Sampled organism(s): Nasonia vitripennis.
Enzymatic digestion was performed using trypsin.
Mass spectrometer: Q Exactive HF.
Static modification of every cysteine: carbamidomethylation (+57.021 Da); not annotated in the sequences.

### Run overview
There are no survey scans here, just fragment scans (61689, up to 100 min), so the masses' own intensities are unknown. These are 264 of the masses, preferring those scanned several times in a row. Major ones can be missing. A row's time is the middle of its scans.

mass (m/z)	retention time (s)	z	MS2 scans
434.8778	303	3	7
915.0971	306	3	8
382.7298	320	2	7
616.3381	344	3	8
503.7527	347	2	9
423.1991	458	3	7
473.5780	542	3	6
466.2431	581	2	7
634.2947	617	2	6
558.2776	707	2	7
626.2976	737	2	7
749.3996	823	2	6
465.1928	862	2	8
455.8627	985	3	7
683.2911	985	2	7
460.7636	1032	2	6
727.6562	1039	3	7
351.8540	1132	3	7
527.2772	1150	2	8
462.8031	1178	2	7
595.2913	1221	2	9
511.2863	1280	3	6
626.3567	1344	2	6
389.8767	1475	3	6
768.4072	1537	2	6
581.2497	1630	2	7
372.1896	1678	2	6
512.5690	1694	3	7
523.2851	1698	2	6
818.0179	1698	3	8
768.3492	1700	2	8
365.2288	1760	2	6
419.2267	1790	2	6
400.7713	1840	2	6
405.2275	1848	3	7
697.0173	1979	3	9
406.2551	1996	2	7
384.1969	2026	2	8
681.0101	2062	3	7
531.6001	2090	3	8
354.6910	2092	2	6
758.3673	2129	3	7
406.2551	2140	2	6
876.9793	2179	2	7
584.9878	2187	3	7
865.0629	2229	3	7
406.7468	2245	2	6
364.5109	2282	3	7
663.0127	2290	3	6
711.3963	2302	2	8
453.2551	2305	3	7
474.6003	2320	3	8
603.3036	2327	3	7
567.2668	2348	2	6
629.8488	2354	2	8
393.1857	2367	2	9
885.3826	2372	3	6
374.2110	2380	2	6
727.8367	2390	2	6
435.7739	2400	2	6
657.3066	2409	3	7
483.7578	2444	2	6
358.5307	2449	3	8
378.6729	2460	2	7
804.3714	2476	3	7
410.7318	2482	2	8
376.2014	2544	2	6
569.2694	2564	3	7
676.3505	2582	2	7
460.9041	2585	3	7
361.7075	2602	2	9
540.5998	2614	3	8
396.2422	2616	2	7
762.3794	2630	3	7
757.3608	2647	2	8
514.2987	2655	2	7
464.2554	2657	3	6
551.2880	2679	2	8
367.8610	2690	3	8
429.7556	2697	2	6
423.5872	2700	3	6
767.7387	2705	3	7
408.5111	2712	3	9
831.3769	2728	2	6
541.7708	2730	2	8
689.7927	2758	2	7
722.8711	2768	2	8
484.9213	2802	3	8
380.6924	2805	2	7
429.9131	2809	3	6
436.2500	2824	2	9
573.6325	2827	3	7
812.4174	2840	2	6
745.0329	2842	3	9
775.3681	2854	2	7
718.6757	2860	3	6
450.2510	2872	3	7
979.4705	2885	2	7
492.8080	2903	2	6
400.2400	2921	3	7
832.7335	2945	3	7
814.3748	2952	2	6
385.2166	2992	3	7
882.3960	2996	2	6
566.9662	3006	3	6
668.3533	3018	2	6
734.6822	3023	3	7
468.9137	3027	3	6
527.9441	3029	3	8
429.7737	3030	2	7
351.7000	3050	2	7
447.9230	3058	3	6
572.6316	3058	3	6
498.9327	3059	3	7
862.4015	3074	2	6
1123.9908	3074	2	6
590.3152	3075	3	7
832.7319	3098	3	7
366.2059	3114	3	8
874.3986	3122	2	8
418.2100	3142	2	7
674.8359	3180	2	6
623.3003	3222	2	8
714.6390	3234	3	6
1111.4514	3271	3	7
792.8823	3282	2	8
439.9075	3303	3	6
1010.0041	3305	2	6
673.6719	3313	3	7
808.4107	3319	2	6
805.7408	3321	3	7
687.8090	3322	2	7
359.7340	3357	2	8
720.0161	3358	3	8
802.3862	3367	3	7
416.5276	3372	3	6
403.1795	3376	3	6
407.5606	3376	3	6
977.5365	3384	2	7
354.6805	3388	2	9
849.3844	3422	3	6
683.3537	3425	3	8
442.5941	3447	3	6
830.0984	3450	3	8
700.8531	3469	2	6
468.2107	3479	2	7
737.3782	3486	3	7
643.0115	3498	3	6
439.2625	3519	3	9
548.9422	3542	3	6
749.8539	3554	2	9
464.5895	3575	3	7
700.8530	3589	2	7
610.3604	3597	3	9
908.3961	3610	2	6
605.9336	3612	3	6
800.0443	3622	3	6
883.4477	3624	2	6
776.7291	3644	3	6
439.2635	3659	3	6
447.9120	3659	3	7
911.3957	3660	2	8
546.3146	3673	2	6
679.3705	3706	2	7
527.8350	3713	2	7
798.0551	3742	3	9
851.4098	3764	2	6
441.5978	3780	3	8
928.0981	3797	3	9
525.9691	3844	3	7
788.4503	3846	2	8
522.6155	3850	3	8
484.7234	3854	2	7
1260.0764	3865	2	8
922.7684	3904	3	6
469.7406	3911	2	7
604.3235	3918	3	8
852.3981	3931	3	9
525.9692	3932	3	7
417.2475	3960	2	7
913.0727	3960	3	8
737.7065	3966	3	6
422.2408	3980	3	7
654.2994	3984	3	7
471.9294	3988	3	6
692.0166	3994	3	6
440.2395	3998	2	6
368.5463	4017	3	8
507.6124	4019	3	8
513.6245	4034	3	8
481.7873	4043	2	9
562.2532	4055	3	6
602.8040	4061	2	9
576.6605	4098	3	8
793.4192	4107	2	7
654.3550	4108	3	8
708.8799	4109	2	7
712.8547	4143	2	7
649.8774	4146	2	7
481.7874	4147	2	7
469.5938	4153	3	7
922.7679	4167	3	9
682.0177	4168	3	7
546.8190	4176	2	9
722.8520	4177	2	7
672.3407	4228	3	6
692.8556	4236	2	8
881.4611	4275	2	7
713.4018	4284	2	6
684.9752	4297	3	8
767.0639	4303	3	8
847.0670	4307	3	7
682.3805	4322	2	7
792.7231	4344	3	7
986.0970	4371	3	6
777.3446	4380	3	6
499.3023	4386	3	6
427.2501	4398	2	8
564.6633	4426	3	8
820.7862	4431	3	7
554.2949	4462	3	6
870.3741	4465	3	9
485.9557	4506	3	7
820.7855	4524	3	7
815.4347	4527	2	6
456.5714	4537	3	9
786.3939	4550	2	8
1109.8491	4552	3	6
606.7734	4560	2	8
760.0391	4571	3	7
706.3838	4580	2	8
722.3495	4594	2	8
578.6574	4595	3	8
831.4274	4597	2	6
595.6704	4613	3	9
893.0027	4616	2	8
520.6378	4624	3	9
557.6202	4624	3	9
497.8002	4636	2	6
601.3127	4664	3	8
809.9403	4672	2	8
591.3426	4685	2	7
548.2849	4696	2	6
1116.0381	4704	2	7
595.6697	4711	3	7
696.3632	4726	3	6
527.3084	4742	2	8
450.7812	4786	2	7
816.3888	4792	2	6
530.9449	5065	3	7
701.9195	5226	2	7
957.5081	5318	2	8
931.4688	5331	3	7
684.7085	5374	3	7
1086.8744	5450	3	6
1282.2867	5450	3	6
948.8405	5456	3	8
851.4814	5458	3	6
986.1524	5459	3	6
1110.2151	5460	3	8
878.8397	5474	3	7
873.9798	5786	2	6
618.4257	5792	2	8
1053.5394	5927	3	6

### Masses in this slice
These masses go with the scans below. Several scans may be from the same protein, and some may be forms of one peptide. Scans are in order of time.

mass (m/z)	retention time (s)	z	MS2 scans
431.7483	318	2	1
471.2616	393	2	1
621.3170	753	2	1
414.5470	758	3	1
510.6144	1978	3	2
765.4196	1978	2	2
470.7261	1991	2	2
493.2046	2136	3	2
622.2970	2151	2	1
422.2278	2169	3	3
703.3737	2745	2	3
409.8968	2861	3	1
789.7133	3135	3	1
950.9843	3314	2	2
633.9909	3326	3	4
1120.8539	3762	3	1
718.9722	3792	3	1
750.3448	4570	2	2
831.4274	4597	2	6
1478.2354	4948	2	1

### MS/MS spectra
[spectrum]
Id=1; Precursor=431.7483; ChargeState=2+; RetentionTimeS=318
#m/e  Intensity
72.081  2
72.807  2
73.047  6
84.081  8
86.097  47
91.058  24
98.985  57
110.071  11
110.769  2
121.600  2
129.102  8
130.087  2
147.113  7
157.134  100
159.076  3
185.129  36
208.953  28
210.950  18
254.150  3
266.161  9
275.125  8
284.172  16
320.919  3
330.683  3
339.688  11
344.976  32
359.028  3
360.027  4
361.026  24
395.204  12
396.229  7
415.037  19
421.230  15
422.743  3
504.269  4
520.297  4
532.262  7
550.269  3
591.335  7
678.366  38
What it could be:
1. ALSAVHHK, 99%
Source protein: a variant or close relative of Glucosamine-6-phosphate isomerase (100115436, A0A7M7Q786)
Peak identities: 157.134 is a2, 86.097 is immonium L/I, 678.366 is y6, 185.129 is b2, 284.172 is y2, 421.230 is y3, 395.204 is int. SAVH, 339.688 is y6^2, 110.071 is immonium H, 266.161 is y2-H2O, 275.125 is int. HH, 129.102 is y1-H2O, 84.081 is immonium K-NH3, 147.113 is y1, 591.335 is y5, 396.229 is y7^2, 520.297 is y4, 330.683 is y6-H2O^2, 422.743 is precursor-H2O^2, 254.150 is b3-H2O, 159.076 is int. SA, 130.087 is y1-NH3, 72.081 is immonium V

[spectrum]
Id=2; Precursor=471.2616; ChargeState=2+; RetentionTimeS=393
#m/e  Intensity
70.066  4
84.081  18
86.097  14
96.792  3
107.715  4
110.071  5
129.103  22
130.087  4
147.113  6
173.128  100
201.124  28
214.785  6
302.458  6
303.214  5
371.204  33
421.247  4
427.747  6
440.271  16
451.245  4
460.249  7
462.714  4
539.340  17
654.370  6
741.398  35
What it could be:
1. SLSDVHRK, 99%
Source protein: Glucosamine-6-phosphate isomerase (100115436, A0A7M7Q786)
Peak identities: 173.128 is a2, 741.398 is y6, 371.204 is y6^2, 201.124 is b2, 129.103 is y1-H2O, 84.081 is immonium K-NH3, 539.340 is y4, 440.271 is y3, 86.097 is immonium L/I, 147.113 is y1, 654.370 is y5, 427.747 is y7^2, 110.071 is immonium H, 303.214 is y2, 130.087 is y1-NH3

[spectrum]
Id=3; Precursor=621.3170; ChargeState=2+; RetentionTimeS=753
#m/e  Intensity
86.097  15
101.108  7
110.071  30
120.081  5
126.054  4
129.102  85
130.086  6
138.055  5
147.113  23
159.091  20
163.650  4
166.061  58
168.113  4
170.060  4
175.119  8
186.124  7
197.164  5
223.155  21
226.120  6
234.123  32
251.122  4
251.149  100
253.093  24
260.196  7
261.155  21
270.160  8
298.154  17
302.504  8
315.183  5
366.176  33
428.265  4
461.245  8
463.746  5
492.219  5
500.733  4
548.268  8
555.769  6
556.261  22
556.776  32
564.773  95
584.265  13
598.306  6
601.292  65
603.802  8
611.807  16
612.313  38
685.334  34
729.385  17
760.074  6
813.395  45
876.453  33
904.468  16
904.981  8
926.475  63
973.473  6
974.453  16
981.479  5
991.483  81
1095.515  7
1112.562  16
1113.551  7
What it could be:
1. IHDFKPNENK, 99%
Source protein: Glucosamine-6-phosphate isomerase (100115436, A0A7M7Q786)
Peak identities: 251.149 is b2, 564.773 is y9^2, 129.102 is y1-H2O, 991.483 is y8, 601.292 is y5, 612.313 is precursor-H2O^2, 366.176 is b3, 876.453 is y7, 110.071 is immonium H, 253.093 is int. HD, 147.113 is y1, 556.261 is y9-NH3^2, 223.155 is a2, 261.155 is y2, 729.385 is y6, 974.453 is y8-NH3, 86.097 is immonium L/I, 584.265 is y5-NH3, 548.268 is b9^2, 1095.515 is b9, 101.108 is immonium K, 130.086 is y1-NH3, 973.473 is y8-H2O, 555.769 is y9-H2O^2, 120.081 is immonium F, 981.479 is b8
Likely interfering peptide: KWLQSHSQAR/2 at m/z 620.83, with 175.119 is y1, 315.183 is b2, 428.265 is b3, 461.245 is y4, 598.306 is y5, 685.334 is y6, 813.395 is y7, 926.475 is y8, 1112.562 is y9

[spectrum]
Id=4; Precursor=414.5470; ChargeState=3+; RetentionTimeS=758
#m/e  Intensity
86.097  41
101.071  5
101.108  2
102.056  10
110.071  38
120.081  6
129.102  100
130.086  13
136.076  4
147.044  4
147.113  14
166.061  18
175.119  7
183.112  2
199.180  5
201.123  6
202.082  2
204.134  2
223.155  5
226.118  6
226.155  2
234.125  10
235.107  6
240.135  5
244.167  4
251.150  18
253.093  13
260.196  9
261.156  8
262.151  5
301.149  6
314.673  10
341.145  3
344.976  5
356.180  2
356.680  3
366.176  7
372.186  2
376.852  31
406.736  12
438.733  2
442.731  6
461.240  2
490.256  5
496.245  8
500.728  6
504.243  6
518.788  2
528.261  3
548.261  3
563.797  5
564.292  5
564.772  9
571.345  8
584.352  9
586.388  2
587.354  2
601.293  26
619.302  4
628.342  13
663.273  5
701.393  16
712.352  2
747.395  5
The same neutral mass as scan 3, at another charge and at about the same time. Recurring here: scan 3's b2, b3, b9^2, y1, y2, y5 and y9^2.
What it could be:
1. IHDFKPNENK, 99%
Source protein: Glucosamine-6-phosphate isomerase (100115436, A0A7M7Q786)
Peak identities: 129.102 is y1-H2O, 86.097 is immonium L/I, 110.071 is immonium H, 376.852 is y9^3, 601.293 is y5, 251.150 is b2, 147.113 is y1, 130.086 is y1-NH3, 102.056 is immonium E, 564.772 is y9^2, 496.245 is y8^2, 261.156 is y2, 366.176 is b3, 120.081 is immonium F, 301.149 is y5^2, 504.243 is y4, 223.155 is a2, 356.680 is y6-NH3^2, 548.261 is b9^2, 341.145 is int. PNE, 712.352 is y6-NH3, 438.733 is y7^2, 372.186 is y3-H2O, 101.108 is immonium K

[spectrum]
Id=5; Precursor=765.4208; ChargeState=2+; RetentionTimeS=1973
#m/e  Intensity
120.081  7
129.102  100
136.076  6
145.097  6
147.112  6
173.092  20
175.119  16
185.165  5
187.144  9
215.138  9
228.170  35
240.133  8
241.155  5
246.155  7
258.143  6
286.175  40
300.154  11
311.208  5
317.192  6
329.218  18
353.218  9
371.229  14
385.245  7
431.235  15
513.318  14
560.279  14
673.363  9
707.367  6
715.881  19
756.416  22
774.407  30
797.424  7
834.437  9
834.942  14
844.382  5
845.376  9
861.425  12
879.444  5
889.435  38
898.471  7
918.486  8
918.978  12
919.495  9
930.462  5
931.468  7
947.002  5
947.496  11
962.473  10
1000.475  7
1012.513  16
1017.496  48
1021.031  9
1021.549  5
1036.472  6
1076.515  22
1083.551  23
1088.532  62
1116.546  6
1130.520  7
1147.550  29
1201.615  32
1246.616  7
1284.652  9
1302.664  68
What it could be:
1. VKTLAQDTLEANAR, 99%
Source protein: Glucosamine-6-phosphate isomerase (100115436, A0A7M7Q786)
Peak identities: 1302.664 is y12, 1088.532 is y10, 1017.496 is y9, 286.175 is int. TLA, 889.435 is y8, 228.170 is b2, 1201.615 is y11, 774.407 is y7, 715.881 is y13^2, 329.218 is b3, 175.119 is y1, 431.235 is y4, 560.279 is y5, 673.363 is y6, 215.138 is int. TL, 1284.652 is y12-H2O, 187.144 is int. TL-CO, 1000.475 is y9-NH3, 246.155 is y2, 707.367 is y13-NH3^2, 311.208 is b3-H2O

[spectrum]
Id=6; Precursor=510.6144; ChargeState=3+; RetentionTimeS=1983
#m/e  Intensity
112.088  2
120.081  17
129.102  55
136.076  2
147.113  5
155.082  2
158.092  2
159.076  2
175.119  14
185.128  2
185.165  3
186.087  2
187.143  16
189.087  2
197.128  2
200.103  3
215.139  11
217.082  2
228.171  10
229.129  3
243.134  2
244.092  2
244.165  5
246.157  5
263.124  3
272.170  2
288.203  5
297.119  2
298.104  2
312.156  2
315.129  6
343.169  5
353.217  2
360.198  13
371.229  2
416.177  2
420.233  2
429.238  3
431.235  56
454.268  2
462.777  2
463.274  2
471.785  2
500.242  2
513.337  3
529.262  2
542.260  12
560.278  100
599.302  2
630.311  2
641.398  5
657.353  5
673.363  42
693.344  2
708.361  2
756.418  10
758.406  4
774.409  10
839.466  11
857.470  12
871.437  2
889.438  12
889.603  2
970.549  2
Same neutral mass as scan 5, in a different charge state and at about the same time. Shared peaks include scan 5's b2, y1, y2, y4, y5, y6, y7 and y8.
What it could be:
1. VKTLAQDTLEANAR, 95%
Source protein: Glucosamine-6-phosphate isomerase (100115436, A0A7M7Q786)
Peak identities: 560.278 is y5, 431.235 is y4, 673.363 is y6, 187.143 is int. TL-CO, 175.119 is y1, 360.198 is y3, 889.438 is y8, 857.470 is b8, 542.260 is y5-H2O, 215.139 is int. TL, 839.466 is b8-H2O, 774.409 is y7, 756.418 is b7, 228.171 is b2, 315.129 is int. AQD, 641.398 is b6, 343.169 is y3-NH3, 246.157 is y2, 429.238 is b8^2, 513.337 is b5, 200.103 is int. AQ, 229.129 is y2-NH3, 197.128 is int. TL-H2O, 217.082 is int. DT, 970.549 is b9, 420.233 is b8-H2O^2, 243.134 is int. LE, 185.128 is int. LA, 871.437 is y8-H2O, 244.092 is int. QD, 112.088 is immonium R-NH3, 189.087 is int. DT-CO, 416.177 is int. AQDT, 500.242 is y9-H2O^2, 186.087 is int. AN, 158.092 is y1-NH3

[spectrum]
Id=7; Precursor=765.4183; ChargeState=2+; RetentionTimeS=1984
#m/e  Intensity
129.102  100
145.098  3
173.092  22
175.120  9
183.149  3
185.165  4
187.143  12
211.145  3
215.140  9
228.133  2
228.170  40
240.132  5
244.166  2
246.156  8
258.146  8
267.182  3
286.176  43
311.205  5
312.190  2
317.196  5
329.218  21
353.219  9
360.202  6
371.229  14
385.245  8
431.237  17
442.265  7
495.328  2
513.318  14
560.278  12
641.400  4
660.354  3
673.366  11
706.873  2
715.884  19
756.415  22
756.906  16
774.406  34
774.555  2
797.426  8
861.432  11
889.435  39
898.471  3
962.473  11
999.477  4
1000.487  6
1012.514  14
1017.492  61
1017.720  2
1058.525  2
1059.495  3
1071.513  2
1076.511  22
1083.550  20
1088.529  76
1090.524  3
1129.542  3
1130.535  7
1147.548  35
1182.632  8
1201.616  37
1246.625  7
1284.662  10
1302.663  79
Same neutral mass as scan 6, at another charge and at about the same time. The peaks in common include scan 6's y1, y2, y3, y4, y5, y6, y7 and y8.
What it could be:
1. VKTLAQDTLEANAR, 99%
Source protein: Glucosamine-6-phosphate isomerase (100115436, A0A7M7Q786)
Peak identities: 1302.663 is y12, 1088.529 is y10, 1017.492 is y9, 286.176 is int. TLA, 228.170 is b2, 889.435 is y8, 1201.616 is y11, 774.406 is y7, 756.415 is b7, 329.218 is b3, 715.884 is y13^2, 431.237 is y4, 756.906 is precursor-NH3^2, 560.278 is y5, 187.143 is int. TL-CO, 673.366 is y6, 1284.662 is b12, 215.140 is int. TL, 175.120 is y1, 246.156 is y2, 360.202 is y3, 311.205 is b3-H2O, 641.400 is b6, 999.477 is y9-H2O, 211.145 is b2-NH3, 495.328 is b5-H2O, 1071.513 is y10-NH3, 706.873 is y13-H2O^2, 312.190 is b3-NH3

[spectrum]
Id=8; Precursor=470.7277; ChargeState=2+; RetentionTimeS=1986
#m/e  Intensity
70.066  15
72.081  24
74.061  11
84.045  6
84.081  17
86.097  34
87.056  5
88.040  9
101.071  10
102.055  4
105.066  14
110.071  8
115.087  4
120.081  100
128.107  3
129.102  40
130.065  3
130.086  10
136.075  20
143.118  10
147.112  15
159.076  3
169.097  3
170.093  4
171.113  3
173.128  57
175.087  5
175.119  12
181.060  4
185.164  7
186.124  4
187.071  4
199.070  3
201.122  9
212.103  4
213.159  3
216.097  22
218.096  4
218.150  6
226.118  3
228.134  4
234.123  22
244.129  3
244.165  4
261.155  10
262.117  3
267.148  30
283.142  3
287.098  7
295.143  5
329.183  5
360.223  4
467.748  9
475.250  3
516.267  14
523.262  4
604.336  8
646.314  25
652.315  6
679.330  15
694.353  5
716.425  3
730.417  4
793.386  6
What it could be:
1. FFGNDVNK, 99%
Source protein: Glucosamine-6-phosphate isomerase (100115436, A0A7M7Q786)
Peak identities: 120.081 is immonium F, 129.102 is y1-H2O, 267.148 is a2, 646.314 is y6, 72.081 is immonium V, 84.081 is immonium K-NH3, 147.112 is y1, 261.155 is y2, 130.086 is y1-NH3, 88.040 is immonium D, 287.098 is int. GND, 793.386 is y7, 295.143 is b2, 87.056 is immonium N, 360.223 is y3, 475.250 is y4, 244.129 is y2-NH3

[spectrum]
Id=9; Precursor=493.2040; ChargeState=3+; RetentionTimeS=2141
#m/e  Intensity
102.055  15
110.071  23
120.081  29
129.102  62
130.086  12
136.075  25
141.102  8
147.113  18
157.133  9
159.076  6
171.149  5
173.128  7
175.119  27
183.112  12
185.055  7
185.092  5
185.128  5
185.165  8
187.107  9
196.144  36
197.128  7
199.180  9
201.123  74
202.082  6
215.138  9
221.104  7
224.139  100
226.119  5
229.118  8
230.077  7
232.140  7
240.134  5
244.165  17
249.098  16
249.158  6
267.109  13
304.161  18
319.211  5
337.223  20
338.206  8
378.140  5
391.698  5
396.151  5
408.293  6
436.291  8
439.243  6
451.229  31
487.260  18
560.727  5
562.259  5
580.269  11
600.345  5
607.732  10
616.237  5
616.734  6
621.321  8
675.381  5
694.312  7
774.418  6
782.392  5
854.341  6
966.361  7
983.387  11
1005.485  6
What it could be:
1. DLEHECNEFER, 99%
Source protein: Glucosamine-6-phosphate isomerase (100115436, A0A7M7Q786)
Peak identities: 201.123 is a2, 451.229 is y3, 120.081 is immonium F, 175.119 is y1, 110.071 is immonium H, 304.161 is y2, 102.055 is immonium E, 983.387 is y7, 580.269 is y4, 229.118 is b2, 966.361 is y7-NH3, 694.312 is y5, 854.341 is y6, 616.734 is y9-NH3^2, 616.237 is y9-H2O^2, 226.119 is y3^2, 560.727 is y8^2, 562.259 is y4-H2O, 396.151 is int. EHE, 378.140 is int. EHE-H2O

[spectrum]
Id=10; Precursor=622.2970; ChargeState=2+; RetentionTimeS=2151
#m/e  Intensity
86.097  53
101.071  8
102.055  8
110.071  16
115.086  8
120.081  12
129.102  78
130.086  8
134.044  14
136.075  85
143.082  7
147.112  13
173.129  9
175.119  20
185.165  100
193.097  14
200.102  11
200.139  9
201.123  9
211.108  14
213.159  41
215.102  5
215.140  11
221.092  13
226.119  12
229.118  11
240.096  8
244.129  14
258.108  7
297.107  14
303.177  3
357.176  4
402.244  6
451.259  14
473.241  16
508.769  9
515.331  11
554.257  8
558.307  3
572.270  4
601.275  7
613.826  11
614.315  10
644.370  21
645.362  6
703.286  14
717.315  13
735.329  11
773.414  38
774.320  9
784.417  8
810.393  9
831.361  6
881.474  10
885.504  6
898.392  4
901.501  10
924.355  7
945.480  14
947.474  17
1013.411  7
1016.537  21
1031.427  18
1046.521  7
What it could be:
1. LVEQAKDYYD, 99%
Source protein: Glucosamine-6-phosphate isomerase (100115436, A0A7M7Q786)
Peak identities: 185.165 is a2, 136.075 is immonium Y, 86.097 is immonium L/I, 213.159 is b2, 1031.427 is y8, 947.474 is b8, 134.044 is y1, 297.107 is y2, 703.286 is y5, 774.320 is y6, 101.071 is immonium Q, 102.055 is immonium E, 784.417 is b7, 1013.411 is y8-H2O, 357.176 is int. VEQ

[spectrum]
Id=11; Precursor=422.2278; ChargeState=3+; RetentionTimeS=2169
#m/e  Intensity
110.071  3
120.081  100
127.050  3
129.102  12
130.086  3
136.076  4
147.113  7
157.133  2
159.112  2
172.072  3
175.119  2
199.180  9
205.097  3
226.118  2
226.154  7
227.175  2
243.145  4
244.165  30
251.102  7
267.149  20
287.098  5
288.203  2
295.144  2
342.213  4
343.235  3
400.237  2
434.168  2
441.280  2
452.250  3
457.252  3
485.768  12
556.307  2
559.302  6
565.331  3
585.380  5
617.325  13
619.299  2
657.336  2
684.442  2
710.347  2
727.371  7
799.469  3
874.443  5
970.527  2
Relative to scan 8, the neutral mass is about 324.22 Da heavier. Recurring here: scan 8's b2 and y1. Moved by the same mass: that scan's y2 to 585.380 (y5 here), y3 to 684.442 (y6 here), y4 to 799.469 (y7 here), y6 to 970.527 (y9 here).
What it could be:
1. FFGNDVNKVPK, 99%
Source protein: Glucosamine-6-phosphate isomerase (100115436, A0A7M7Q786)
Peak identities: 120.081 is immonium F, 244.165 is y2, 267.149 is a2, 485.768 is y9^2, 129.102 is y1-H2O, 147.113 is y1, 226.154 is y2-H2O, 559.302 is y10^2, 287.098 is int. GND, 585.380 is y5, 342.213 is int. VNK, 243.145 is int. NK, 172.072 is int. GN, 799.469 is y7, 343.235 is y3, 130.086 is y1-NH3, 205.097 is int. FG, 457.252 is y8^2, 295.144 is b2, 684.442 is y6, 434.168 is int. FGND, 441.280 is int. VNKV, 400.237 is y7^2, 970.527 is y9

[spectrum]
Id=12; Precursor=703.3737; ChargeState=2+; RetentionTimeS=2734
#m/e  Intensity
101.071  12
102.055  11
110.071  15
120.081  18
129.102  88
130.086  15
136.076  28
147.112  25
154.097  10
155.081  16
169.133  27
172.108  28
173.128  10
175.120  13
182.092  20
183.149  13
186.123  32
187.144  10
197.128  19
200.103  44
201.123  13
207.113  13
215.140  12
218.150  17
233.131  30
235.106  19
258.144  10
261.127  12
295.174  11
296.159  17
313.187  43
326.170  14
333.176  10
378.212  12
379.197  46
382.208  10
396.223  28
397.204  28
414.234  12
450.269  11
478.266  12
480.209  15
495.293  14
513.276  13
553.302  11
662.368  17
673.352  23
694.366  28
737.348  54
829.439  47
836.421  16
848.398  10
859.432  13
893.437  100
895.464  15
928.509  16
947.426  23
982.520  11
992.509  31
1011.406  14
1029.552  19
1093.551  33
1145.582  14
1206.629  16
What it could be:
1. QALTVGVGTVM(ox)DAK, 99%
Source protein: Glucosamine-6-phosphate isomerase (100115436, A0A7M7Q786)
Peak identities: 893.437 is y9, 129.102 is y1-H2O, 737.348 is y7, 829.439 is y9-CH4SO, 200.103 is b2, 313.187 is b3, 1093.551 is y11, 992.509 is y10, 694.366 is precursor-H2O^2, 397.204 is b4-NH3, 396.223 is b4-H2O, 172.108 is a2, 147.112 is y1, 673.352 is y7-CH4SO, 182.092 is b2-H2O, 197.128 is int. LT-H2O, 1029.552 is y11-CH4SO, 296.159 is b3-NH3, 218.150 is y2, 1206.629 is y12, 836.421 is y8, 928.509 is y10-CH4SO, 480.209 is y4, 130.086 is y1-NH3, 495.293 is b5-H2O, 201.123 is y2-NH3, 414.234 is b4, 101.071 is a1, 215.140 is int. LT, 295.174 is b3-H2O, 553.302 is b6-NH3, 333.176 is y3, 258.144 is int. TVG, 187.144 is int. LT-CO

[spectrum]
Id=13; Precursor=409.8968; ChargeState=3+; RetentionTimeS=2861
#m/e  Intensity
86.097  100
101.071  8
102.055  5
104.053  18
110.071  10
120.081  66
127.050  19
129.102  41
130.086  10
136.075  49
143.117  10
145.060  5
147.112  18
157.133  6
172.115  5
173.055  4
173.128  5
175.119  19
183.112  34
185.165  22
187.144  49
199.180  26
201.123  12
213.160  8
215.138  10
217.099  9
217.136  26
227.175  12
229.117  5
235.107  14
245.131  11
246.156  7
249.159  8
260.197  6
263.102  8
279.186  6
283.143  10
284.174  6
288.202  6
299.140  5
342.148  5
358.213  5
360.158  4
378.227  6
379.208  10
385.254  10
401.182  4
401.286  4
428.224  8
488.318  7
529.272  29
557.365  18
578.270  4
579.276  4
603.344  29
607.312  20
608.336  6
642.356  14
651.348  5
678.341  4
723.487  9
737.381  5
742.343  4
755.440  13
What it could be:
1. EVMILITGSHK, 99%
Source protein: Glucosamine-6-phosphate isomerase (100115436, A0A7M7Q786)
Peak identities: 86.097 is immonium L/I, 129.102 is y1-H2O, 529.272 is y5, 147.112 is y1, 104.053 is immonium M, 642.356 is y6, 755.440 is y7, 201.123 is a2, 110.071 is immonium H, 130.086 is y1-NH3, 428.224 is y4, 284.174 is y2, 378.227 is y7^2, 102.055 is a1, 342.148 is b3-H2O, 229.117 is b2, 358.213 is int. MIL, 360.158 is b3

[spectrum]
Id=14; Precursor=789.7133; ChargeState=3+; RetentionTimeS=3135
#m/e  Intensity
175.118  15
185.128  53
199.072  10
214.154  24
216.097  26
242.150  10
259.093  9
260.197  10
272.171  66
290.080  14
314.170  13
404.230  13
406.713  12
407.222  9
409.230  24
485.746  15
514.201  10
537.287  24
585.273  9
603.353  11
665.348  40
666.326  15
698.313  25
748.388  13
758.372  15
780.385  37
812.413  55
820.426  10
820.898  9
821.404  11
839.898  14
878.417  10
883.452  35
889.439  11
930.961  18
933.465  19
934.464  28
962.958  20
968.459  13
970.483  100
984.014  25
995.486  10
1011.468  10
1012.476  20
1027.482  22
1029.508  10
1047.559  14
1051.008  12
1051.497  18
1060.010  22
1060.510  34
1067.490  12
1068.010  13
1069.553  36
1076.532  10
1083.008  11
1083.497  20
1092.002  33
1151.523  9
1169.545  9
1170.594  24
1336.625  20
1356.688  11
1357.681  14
What it could be:
1. AIEEGINHM(ox)WTVSAFQQHPR, 99%
Source protein: Glucosamine-6-phosphate isomerase (100115436, A0A7M7Q786)
Peak identities: 970.483 is y8, 272.171 is y2, 812.413 is y6, 185.128 is b2, 665.348 is y5, 1069.553 is y9, 883.452 is y7, 1060.510 is y18-CH4SO^2 iso1, 1092.002 is y18^2, 934.464 is y15^2, 409.230 is y3, 537.287 is y4, 1170.594 is y10, 1027.482 is y17^2, 1060.010 is y18-CH4SO^2, 1083.497 is y18-NH3^2, 962.958 is y16^2, 930.961 is y16-CH4SO^2, 175.118 is y1, 485.746 is y8^2, 1357.681 is y11 iso1, 314.170 is b3, 406.713 is y6^2, 1083.008 is y18-H2O^2, 1356.688 is y11, 821.404 is y13^2 iso1, 1011.468 is b9, 995.486 is y17-CH4SO^2, 259.093 is int. EE, 820.898 is y13^2

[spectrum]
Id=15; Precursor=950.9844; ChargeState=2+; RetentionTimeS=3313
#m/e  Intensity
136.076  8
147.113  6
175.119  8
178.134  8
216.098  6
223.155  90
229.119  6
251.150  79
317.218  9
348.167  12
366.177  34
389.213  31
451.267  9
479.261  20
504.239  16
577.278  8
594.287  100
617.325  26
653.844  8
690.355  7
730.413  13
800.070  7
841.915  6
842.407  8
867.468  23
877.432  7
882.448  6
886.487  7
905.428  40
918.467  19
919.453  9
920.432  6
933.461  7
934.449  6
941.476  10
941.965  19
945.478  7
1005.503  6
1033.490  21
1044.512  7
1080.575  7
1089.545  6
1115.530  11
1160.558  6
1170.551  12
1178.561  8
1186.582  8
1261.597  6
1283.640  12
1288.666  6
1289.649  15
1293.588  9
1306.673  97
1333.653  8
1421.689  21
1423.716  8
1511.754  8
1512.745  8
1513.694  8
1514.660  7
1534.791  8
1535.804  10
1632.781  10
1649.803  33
What it could be:
1. HIDIDPENVHILDGNAK via the M+1 peak, 99%
Source protein: Glucosamine-6-phosphate isomerase (100115436, A0A7M7Q786)
Peak identities: 594.287 is b5, 1306.673 is y12, 223.155 is a2, 251.150 is b2, 366.177 is b3, 1649.803 is y15, 389.213 is y4, 617.325 is y6, 867.468 is y8, 1421.689 is y13, 1033.490 is b9, 479.261 is b4, 941.965 is precursor-NH3^2, 504.239 is y5, 1289.649 is y12-NH3, 730.413 is y7, 348.167 is b3-H2O, 1170.551 is b10, 1283.640 is b11, 941.476 is precursor-H2O^2, 1632.781 is y15-NH3, 1535.804 is y14 iso1, 451.267 is a4, 653.844 is y12^2, 1512.745 is b13 iso1, 1534.791 is y14, 1511.754 is b13, 577.278 is b10-NH3^2, 690.355 is b12-NH3^2, 877.432 is b16^2, 1080.575 is y10, 147.113 is y1, 841.915 is b15^2, 1005.503 is a9, 229.119 is int. ID, 1288.666 is y12-H2O

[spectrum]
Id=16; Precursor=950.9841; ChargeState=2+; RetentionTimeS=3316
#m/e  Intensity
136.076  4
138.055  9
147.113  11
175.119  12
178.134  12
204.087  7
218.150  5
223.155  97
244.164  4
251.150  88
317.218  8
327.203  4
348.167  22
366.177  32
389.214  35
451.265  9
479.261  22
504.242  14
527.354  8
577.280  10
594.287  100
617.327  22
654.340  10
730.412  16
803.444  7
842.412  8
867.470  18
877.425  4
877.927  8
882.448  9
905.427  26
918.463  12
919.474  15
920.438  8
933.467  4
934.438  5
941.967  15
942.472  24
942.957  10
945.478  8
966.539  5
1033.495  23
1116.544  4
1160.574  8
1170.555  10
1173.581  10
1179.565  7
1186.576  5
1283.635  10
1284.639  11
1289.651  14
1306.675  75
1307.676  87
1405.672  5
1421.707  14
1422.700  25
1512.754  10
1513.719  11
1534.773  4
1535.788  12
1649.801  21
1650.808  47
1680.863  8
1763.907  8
What it could be:
1. HIDIDPENVHILDGNAK via the M+1 peak, 99%
Source protein: Glucosamine-6-phosphate isomerase (100115436, A0A7M7Q786)
Peak identities: 594.287 is b5, 223.155 is a2, 251.150 is b2, 1307.676 is y12 iso1, 1306.675 is y12, 1650.808 is y15 iso1, 389.214 is y4, 366.177 is b3, 1422.700 is y13 iso1, 942.472 is precursor-NH3^2 iso1, 1033.495 is b9, 348.167 is b3-H2O, 479.261 is b4, 617.327 is y6, 1649.801 is y15, 867.470 is y8, 730.412 is y7, 941.967 is precursor-NH3^2, 1421.707 is y13, 1289.651 is y12-NH3, 504.242 is y5, 1535.788 is y14 iso1, 1284.639 is b11 iso1, 147.113 is y1, 1170.555 is b10, 1283.635 is b11, 451.265 is a4, 877.927 is b16^2 iso1, 966.539 is y9, 218.150 is y2, 877.425 is b16^2, 1534.773 is y14

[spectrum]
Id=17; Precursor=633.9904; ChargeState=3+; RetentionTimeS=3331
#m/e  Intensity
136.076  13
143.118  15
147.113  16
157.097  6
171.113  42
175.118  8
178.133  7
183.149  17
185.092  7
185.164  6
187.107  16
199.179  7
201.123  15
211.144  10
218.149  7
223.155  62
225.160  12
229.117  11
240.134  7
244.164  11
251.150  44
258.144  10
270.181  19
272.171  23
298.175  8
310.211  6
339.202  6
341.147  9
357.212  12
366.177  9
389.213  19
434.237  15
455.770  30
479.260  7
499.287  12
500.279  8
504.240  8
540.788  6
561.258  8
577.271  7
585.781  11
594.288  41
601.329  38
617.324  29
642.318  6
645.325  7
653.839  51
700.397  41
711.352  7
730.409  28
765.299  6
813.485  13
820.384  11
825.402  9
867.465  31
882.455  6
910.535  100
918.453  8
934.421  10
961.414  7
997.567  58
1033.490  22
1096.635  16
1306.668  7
What it could be:
1. HIDIDPENVHILDGNAK, 99%
Source protein: Glucosamine-6-phosphate isomerase (100115436, A0A7M7Q786)
Peak identities: 223.155 is a2, 653.839 is y12^2, 251.150 is b2, 594.288 is b5, 867.465 is y8, 617.324 is y6, 730.409 is y7, 1033.490 is b9, 389.213 is y4, 147.113 is y1, 201.123 is y2-NH3, 434.237 is y8^2, 820.384 is b7, 229.117 is int. ID, 585.781 is b10^2, 934.421 is b8, 366.177 is b3, 341.147 is int. PEN, 825.402 is y15^2, 504.240 is y5, 218.149 is y2, 1306.668 is y12, 240.134 is b4^2, 645.325 is y12-NH3^2, 479.260 is b4, 577.271 is b10-NH3^2, 711.352 is y13^2, 642.318 is b11^2, 540.788 is y10^2

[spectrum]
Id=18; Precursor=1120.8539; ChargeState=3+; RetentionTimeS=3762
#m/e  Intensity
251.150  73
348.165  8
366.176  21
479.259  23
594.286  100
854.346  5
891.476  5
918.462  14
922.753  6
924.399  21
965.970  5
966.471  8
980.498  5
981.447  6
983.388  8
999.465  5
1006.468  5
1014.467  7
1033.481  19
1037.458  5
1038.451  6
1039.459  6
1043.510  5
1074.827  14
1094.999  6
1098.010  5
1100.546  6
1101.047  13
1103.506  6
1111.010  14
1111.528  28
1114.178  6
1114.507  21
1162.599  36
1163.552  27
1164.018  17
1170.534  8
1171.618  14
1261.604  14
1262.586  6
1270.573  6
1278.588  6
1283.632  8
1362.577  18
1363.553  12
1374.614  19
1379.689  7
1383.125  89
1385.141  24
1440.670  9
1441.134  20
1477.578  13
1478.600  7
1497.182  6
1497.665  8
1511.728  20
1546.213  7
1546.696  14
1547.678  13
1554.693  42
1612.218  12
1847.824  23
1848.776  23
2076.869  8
What it could be:
1. HIDIDPENVHILDGNAKDLEHECNEFER via the M+2 peak, 90%
Source protein: Glucosamine-6-phosphate isomerase (100115436, A0A7M7Q786)
Peak identities: 594.286 is b5, 1383.125 is y23^2, 251.150 is b2, 1554.693 is y26^2, 1111.528 is b20-NH3^2, 1847.824 is y15, 479.259 is b4, 366.176 is b3, 924.399 is y15^2, 1114.507 is precursor-NH3^3, 1511.728 is b13, 1374.614 is y23-NH3^2, 1033.481 is b9, 1362.577 is y10, 1477.578 is y11, 1283.632 is b11, 348.165 is b3-H2O, 983.388 is y7, 1170.534 is b10, 1379.689 is b12-NH3, 1497.182 is y25^2, 1094.999 is y18^2, 1038.451 is y17^2, 1114.178 is precursor-H2O^3, 854.346 is y6

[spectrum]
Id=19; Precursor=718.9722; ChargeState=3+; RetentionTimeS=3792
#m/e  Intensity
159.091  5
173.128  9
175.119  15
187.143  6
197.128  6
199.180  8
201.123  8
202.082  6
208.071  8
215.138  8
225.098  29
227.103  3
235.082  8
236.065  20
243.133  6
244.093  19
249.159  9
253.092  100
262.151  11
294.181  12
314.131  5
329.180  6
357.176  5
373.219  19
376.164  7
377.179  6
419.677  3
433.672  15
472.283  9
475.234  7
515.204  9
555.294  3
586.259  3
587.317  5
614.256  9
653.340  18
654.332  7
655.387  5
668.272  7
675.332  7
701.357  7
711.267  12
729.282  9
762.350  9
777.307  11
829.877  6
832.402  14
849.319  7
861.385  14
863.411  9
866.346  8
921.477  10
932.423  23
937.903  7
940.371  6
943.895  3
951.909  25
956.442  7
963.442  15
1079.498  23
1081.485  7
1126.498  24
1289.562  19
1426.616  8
What it could be:
1. DHPESYHYYMYNNFFK, 99%
Source protein: Glucosamine-6-phosphate isomerase (100115436, A0A7M7Q786)
Peak identities: 253.092 is b2, 225.098 is a2, 951.909 is y14^2, 1126.498 is y8, 1289.562 is y9, 963.442 is y7, 433.672 is b7^2, 832.402 is y6, 711.267 is b6-H2O, 294.181 is y2, 729.282 is b6, 614.256 is int. PESYH, 515.204 is b8^2, 866.346 is b7, 235.082 is b2-H2O, 1426.616 is y10, 849.319 is b13-NH3^2, 227.103 is int. PE, 555.294 is y4

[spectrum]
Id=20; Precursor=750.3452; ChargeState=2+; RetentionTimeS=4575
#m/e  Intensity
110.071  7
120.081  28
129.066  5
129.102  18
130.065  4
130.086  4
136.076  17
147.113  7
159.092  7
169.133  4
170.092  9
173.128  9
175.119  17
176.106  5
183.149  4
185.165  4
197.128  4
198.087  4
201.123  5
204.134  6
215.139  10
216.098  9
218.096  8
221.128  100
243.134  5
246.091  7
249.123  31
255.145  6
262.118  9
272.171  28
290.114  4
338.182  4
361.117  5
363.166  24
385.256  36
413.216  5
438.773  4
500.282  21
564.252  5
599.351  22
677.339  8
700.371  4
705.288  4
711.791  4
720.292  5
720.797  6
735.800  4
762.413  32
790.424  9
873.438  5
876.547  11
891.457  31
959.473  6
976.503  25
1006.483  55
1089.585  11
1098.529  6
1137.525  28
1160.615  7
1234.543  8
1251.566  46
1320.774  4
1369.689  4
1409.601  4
What it could be:
1. TFNMDEYVDLPR, 99%
Source protein: Glucosamine-6-phosphate isomerase (100115436, A0A7M7Q786)
Peak identities: 221.128 is a2, 1006.483 is y8, 1251.566 is y10, 385.256 is y3, 762.413 is y6, 249.123 is b2, 891.457 is y7, 272.171 is y2, 1137.525 is y9, 120.081 is immonium F, 363.166 is b3, 599.351 is y5, 500.282 is y4, 136.076 is immonium Y, 175.119 is y1, 262.118 is int. FN, 218.096 is int. NM-CO, 1234.543 is y10-NH3, 246.091 is int. NM, 255.145 is y2-NH3, 361.117 is int. NMD, 873.438 is y7-H2O

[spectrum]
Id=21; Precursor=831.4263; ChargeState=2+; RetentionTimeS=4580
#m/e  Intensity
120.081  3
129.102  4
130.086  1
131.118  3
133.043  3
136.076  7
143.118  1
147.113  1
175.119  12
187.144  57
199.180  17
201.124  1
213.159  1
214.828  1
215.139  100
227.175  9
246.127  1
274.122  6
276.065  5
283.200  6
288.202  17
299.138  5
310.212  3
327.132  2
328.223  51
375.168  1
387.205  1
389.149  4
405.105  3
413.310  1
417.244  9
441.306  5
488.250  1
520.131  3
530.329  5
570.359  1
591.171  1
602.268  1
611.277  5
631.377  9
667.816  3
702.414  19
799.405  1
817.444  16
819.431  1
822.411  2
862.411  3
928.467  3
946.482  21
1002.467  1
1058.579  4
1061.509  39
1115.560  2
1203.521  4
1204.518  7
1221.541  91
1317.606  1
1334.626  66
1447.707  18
What it could be:
1. TLIICDEDATLELR, 99%
Source protein: Glucosamine-6-phosphate isomerase (100115436, A0A7M7Q786)
Peak identities: 215.139 is b2, 1221.541 is y10, 1334.626 is y11, 187.144 is a2, 328.223 is b3, 1061.509 is y9, 946.482 is y8, 702.414 is y6, 1447.707 is y12, 199.180 is int. LI-CO, 288.202 is y2, 817.444 is y7, 175.119 is y1, 631.377 is y5, 417.244 is y3, 227.175 is int. LI, 1204.518 is y10-NH3, 274.122 is int. IC, 276.065 is int. CD, 530.329 is y4, 441.306 is b4, 611.277 is y10^2, 1203.521 is y10-H2O, 389.149 is int. ICD, 133.043 is immonium C(cam), 928.467 is y8-H2O, 405.105 is int. CDE, 310.212 is b3-H2O, 667.816 is y11^2, 520.131 is int. CDED, 822.411 is precursor-H2O^2, 413.310 is a4, 387.205 is int. IIC, 1317.606 is y11-NH3, 246.127 is int. IC-CO, 602.268 is y10-H2O^2

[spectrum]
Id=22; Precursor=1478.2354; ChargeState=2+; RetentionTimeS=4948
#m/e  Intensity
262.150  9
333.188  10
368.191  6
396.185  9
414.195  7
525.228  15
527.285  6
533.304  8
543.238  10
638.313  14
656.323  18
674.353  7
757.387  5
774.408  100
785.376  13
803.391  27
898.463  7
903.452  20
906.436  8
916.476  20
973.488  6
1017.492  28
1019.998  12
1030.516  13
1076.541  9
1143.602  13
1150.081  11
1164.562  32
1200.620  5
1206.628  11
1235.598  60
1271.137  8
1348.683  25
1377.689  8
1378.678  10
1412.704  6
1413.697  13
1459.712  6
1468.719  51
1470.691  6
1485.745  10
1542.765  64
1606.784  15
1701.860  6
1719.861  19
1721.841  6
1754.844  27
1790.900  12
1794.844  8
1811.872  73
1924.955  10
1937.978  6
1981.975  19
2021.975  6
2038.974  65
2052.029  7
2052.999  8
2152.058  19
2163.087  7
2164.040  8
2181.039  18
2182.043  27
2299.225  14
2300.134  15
What it could be:
1. EAGGVELFIGGIGPDGHIAFNEPGSSLASR via the M+1 peak, 99%
Source protein: Glucosamine-6-phosphate isomerase (100115436, A0A7M7Q786)
Peak identities: 774.408 is y8, 1811.872 is y18, 2038.974 is y21, 1542.765 is y15, 1235.598 is y12, 1468.719 is precursor-H2O^2, 1164.562 is y11, 1017.492 is y10, 1754.844 is y17, 803.391 is b8, 2182.043 is b22 iso1, 1348.683 is y13, 903.452 is y9, 916.476 is b9, 2152.058 is y22, 1719.861 is b18, 1981.975 is y20, 656.323 is b7, 2181.039 is b22, 1606.784 is b17, 525.228 is b6-H2O, 638.313 is b7-H2O, 1030.516 is b11, 1413.697 is b15 iso1, 1143.602 is b12, 785.376 is b8-H2O, 1019.998 is y21^2, 1790.900 is b19, 1150.081 is y23^2, 1206.628 is y24^2, 1924.955 is y19, 1485.745 is y14, 543.238 is b6, 333.188 is y3, 1076.541 is y22^2, 396.185 is b5-H2O, 262.150 is y2, 2164.040 is b22-NH3, 1271.137 is y25^2, 1377.689 is y28^2, 906.436 is y18^2, 533.304 is y5, 1794.844 is y18-NH3, 898.463 is b9-H2O, 2052.029 is b21, 414.195 is b5, 1412.704 is b15, 2021.975 is y21-NH3, 1937.978 is b20, 973.488 is b10, 1701.860 is b18-H2O, 757.387 is y8-NH3, 1200.620 is b13

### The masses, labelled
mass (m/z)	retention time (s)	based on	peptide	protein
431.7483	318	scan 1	ALSAVHHK	a variant or close relative of Glucosamine-6-phosphate isomerase (A0A7M7Q786)
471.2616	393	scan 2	SLSDVHRK	Glucosamine-6-phosphate isomerase (A0A7M7Q786)
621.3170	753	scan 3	IHDFKPNENK	Glucosamine-6-phosphate isomerase (A0A7M7Q786)
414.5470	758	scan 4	IHDFKPNENK	Glucosamine-6-phosphate isomerase (A0A7M7Q786)
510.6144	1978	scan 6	VKTLAQDTLEANAR	Glucosamine-6-phosphate isomerase (A0A7M7Q786)
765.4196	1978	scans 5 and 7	VKTLAQDTLEANAR	Glucosamine-6-phosphate isomerase (A0A7M7Q786)
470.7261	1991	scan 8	FFGNDVNK	Glucosamine-6-phosphate isomerase (A0A7M7Q786)
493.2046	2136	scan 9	DLEHECNEFER	Glucosamine-6-phosphate isomerase (A0A7M7Q786)
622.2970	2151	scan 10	LVEQAKDYYD	Glucosamine-6-phosphate isomerase (A0A7M7Q786)
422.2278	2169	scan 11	FFGNDVNKVPK	Glucosamine-6-phosphate isomerase (A0A7M7Q786)
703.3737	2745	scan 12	QALTVGVGTVM(ox)DAK	Glucosamine-6-phosphate isomerase (A0A7M7Q786)
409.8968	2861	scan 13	EVMILITGSHK	Glucosamine-6-phosphate isomerase (A0A7M7Q786)
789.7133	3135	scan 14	AIEEGINHM(ox)WTVSAFQQHPR	Glucosamine-6-phosphate isomerase (A0A7M7Q786)
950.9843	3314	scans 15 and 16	HIDIDPENVHILDGNAK via the M+1 peak	Glucosamine-6-phosphate isomerase (A0A7M7Q786)
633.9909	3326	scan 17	HIDIDPENVHILDGNAK	Glucosamine-6-phosphate isomerase (A0A7M7Q786)
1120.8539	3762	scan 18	HIDIDPENVHILDGNAKDLEHECNEFER via the M+2 peak	Glucosamine-6-phosphate isomerase (A0A7M7Q786)
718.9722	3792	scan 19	DHPESYHYYMYNNFFK	Glucosamine-6-phosphate isomerase (A0A7M7Q786)
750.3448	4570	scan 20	TFNMDEYVDLPR	Glucosamine-6-phosphate isomerase (A0A7M7Q786)
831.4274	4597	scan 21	TLIICDEDATLELR	Glucosamine-6-phosphate isomerase (A0A7M7Q786)
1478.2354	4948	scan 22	EAGGVELFIGGIGPDGHIAFNEPGSSLASR via the M+1 peak	Glucosamine-6-phosphate isomerase (A0A7M7Q786)

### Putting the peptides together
- Scans 1, 2, 3, 4, 5, 6, 7, 8, 9, 10, 11, 12, 13, 14, 15, 16, 17, 18, 19, 20, 21 and 22: 17 peptides of Glucosamine-6-phosphate isomerase (100115436, A0A7M7Q786) or of its close relatives.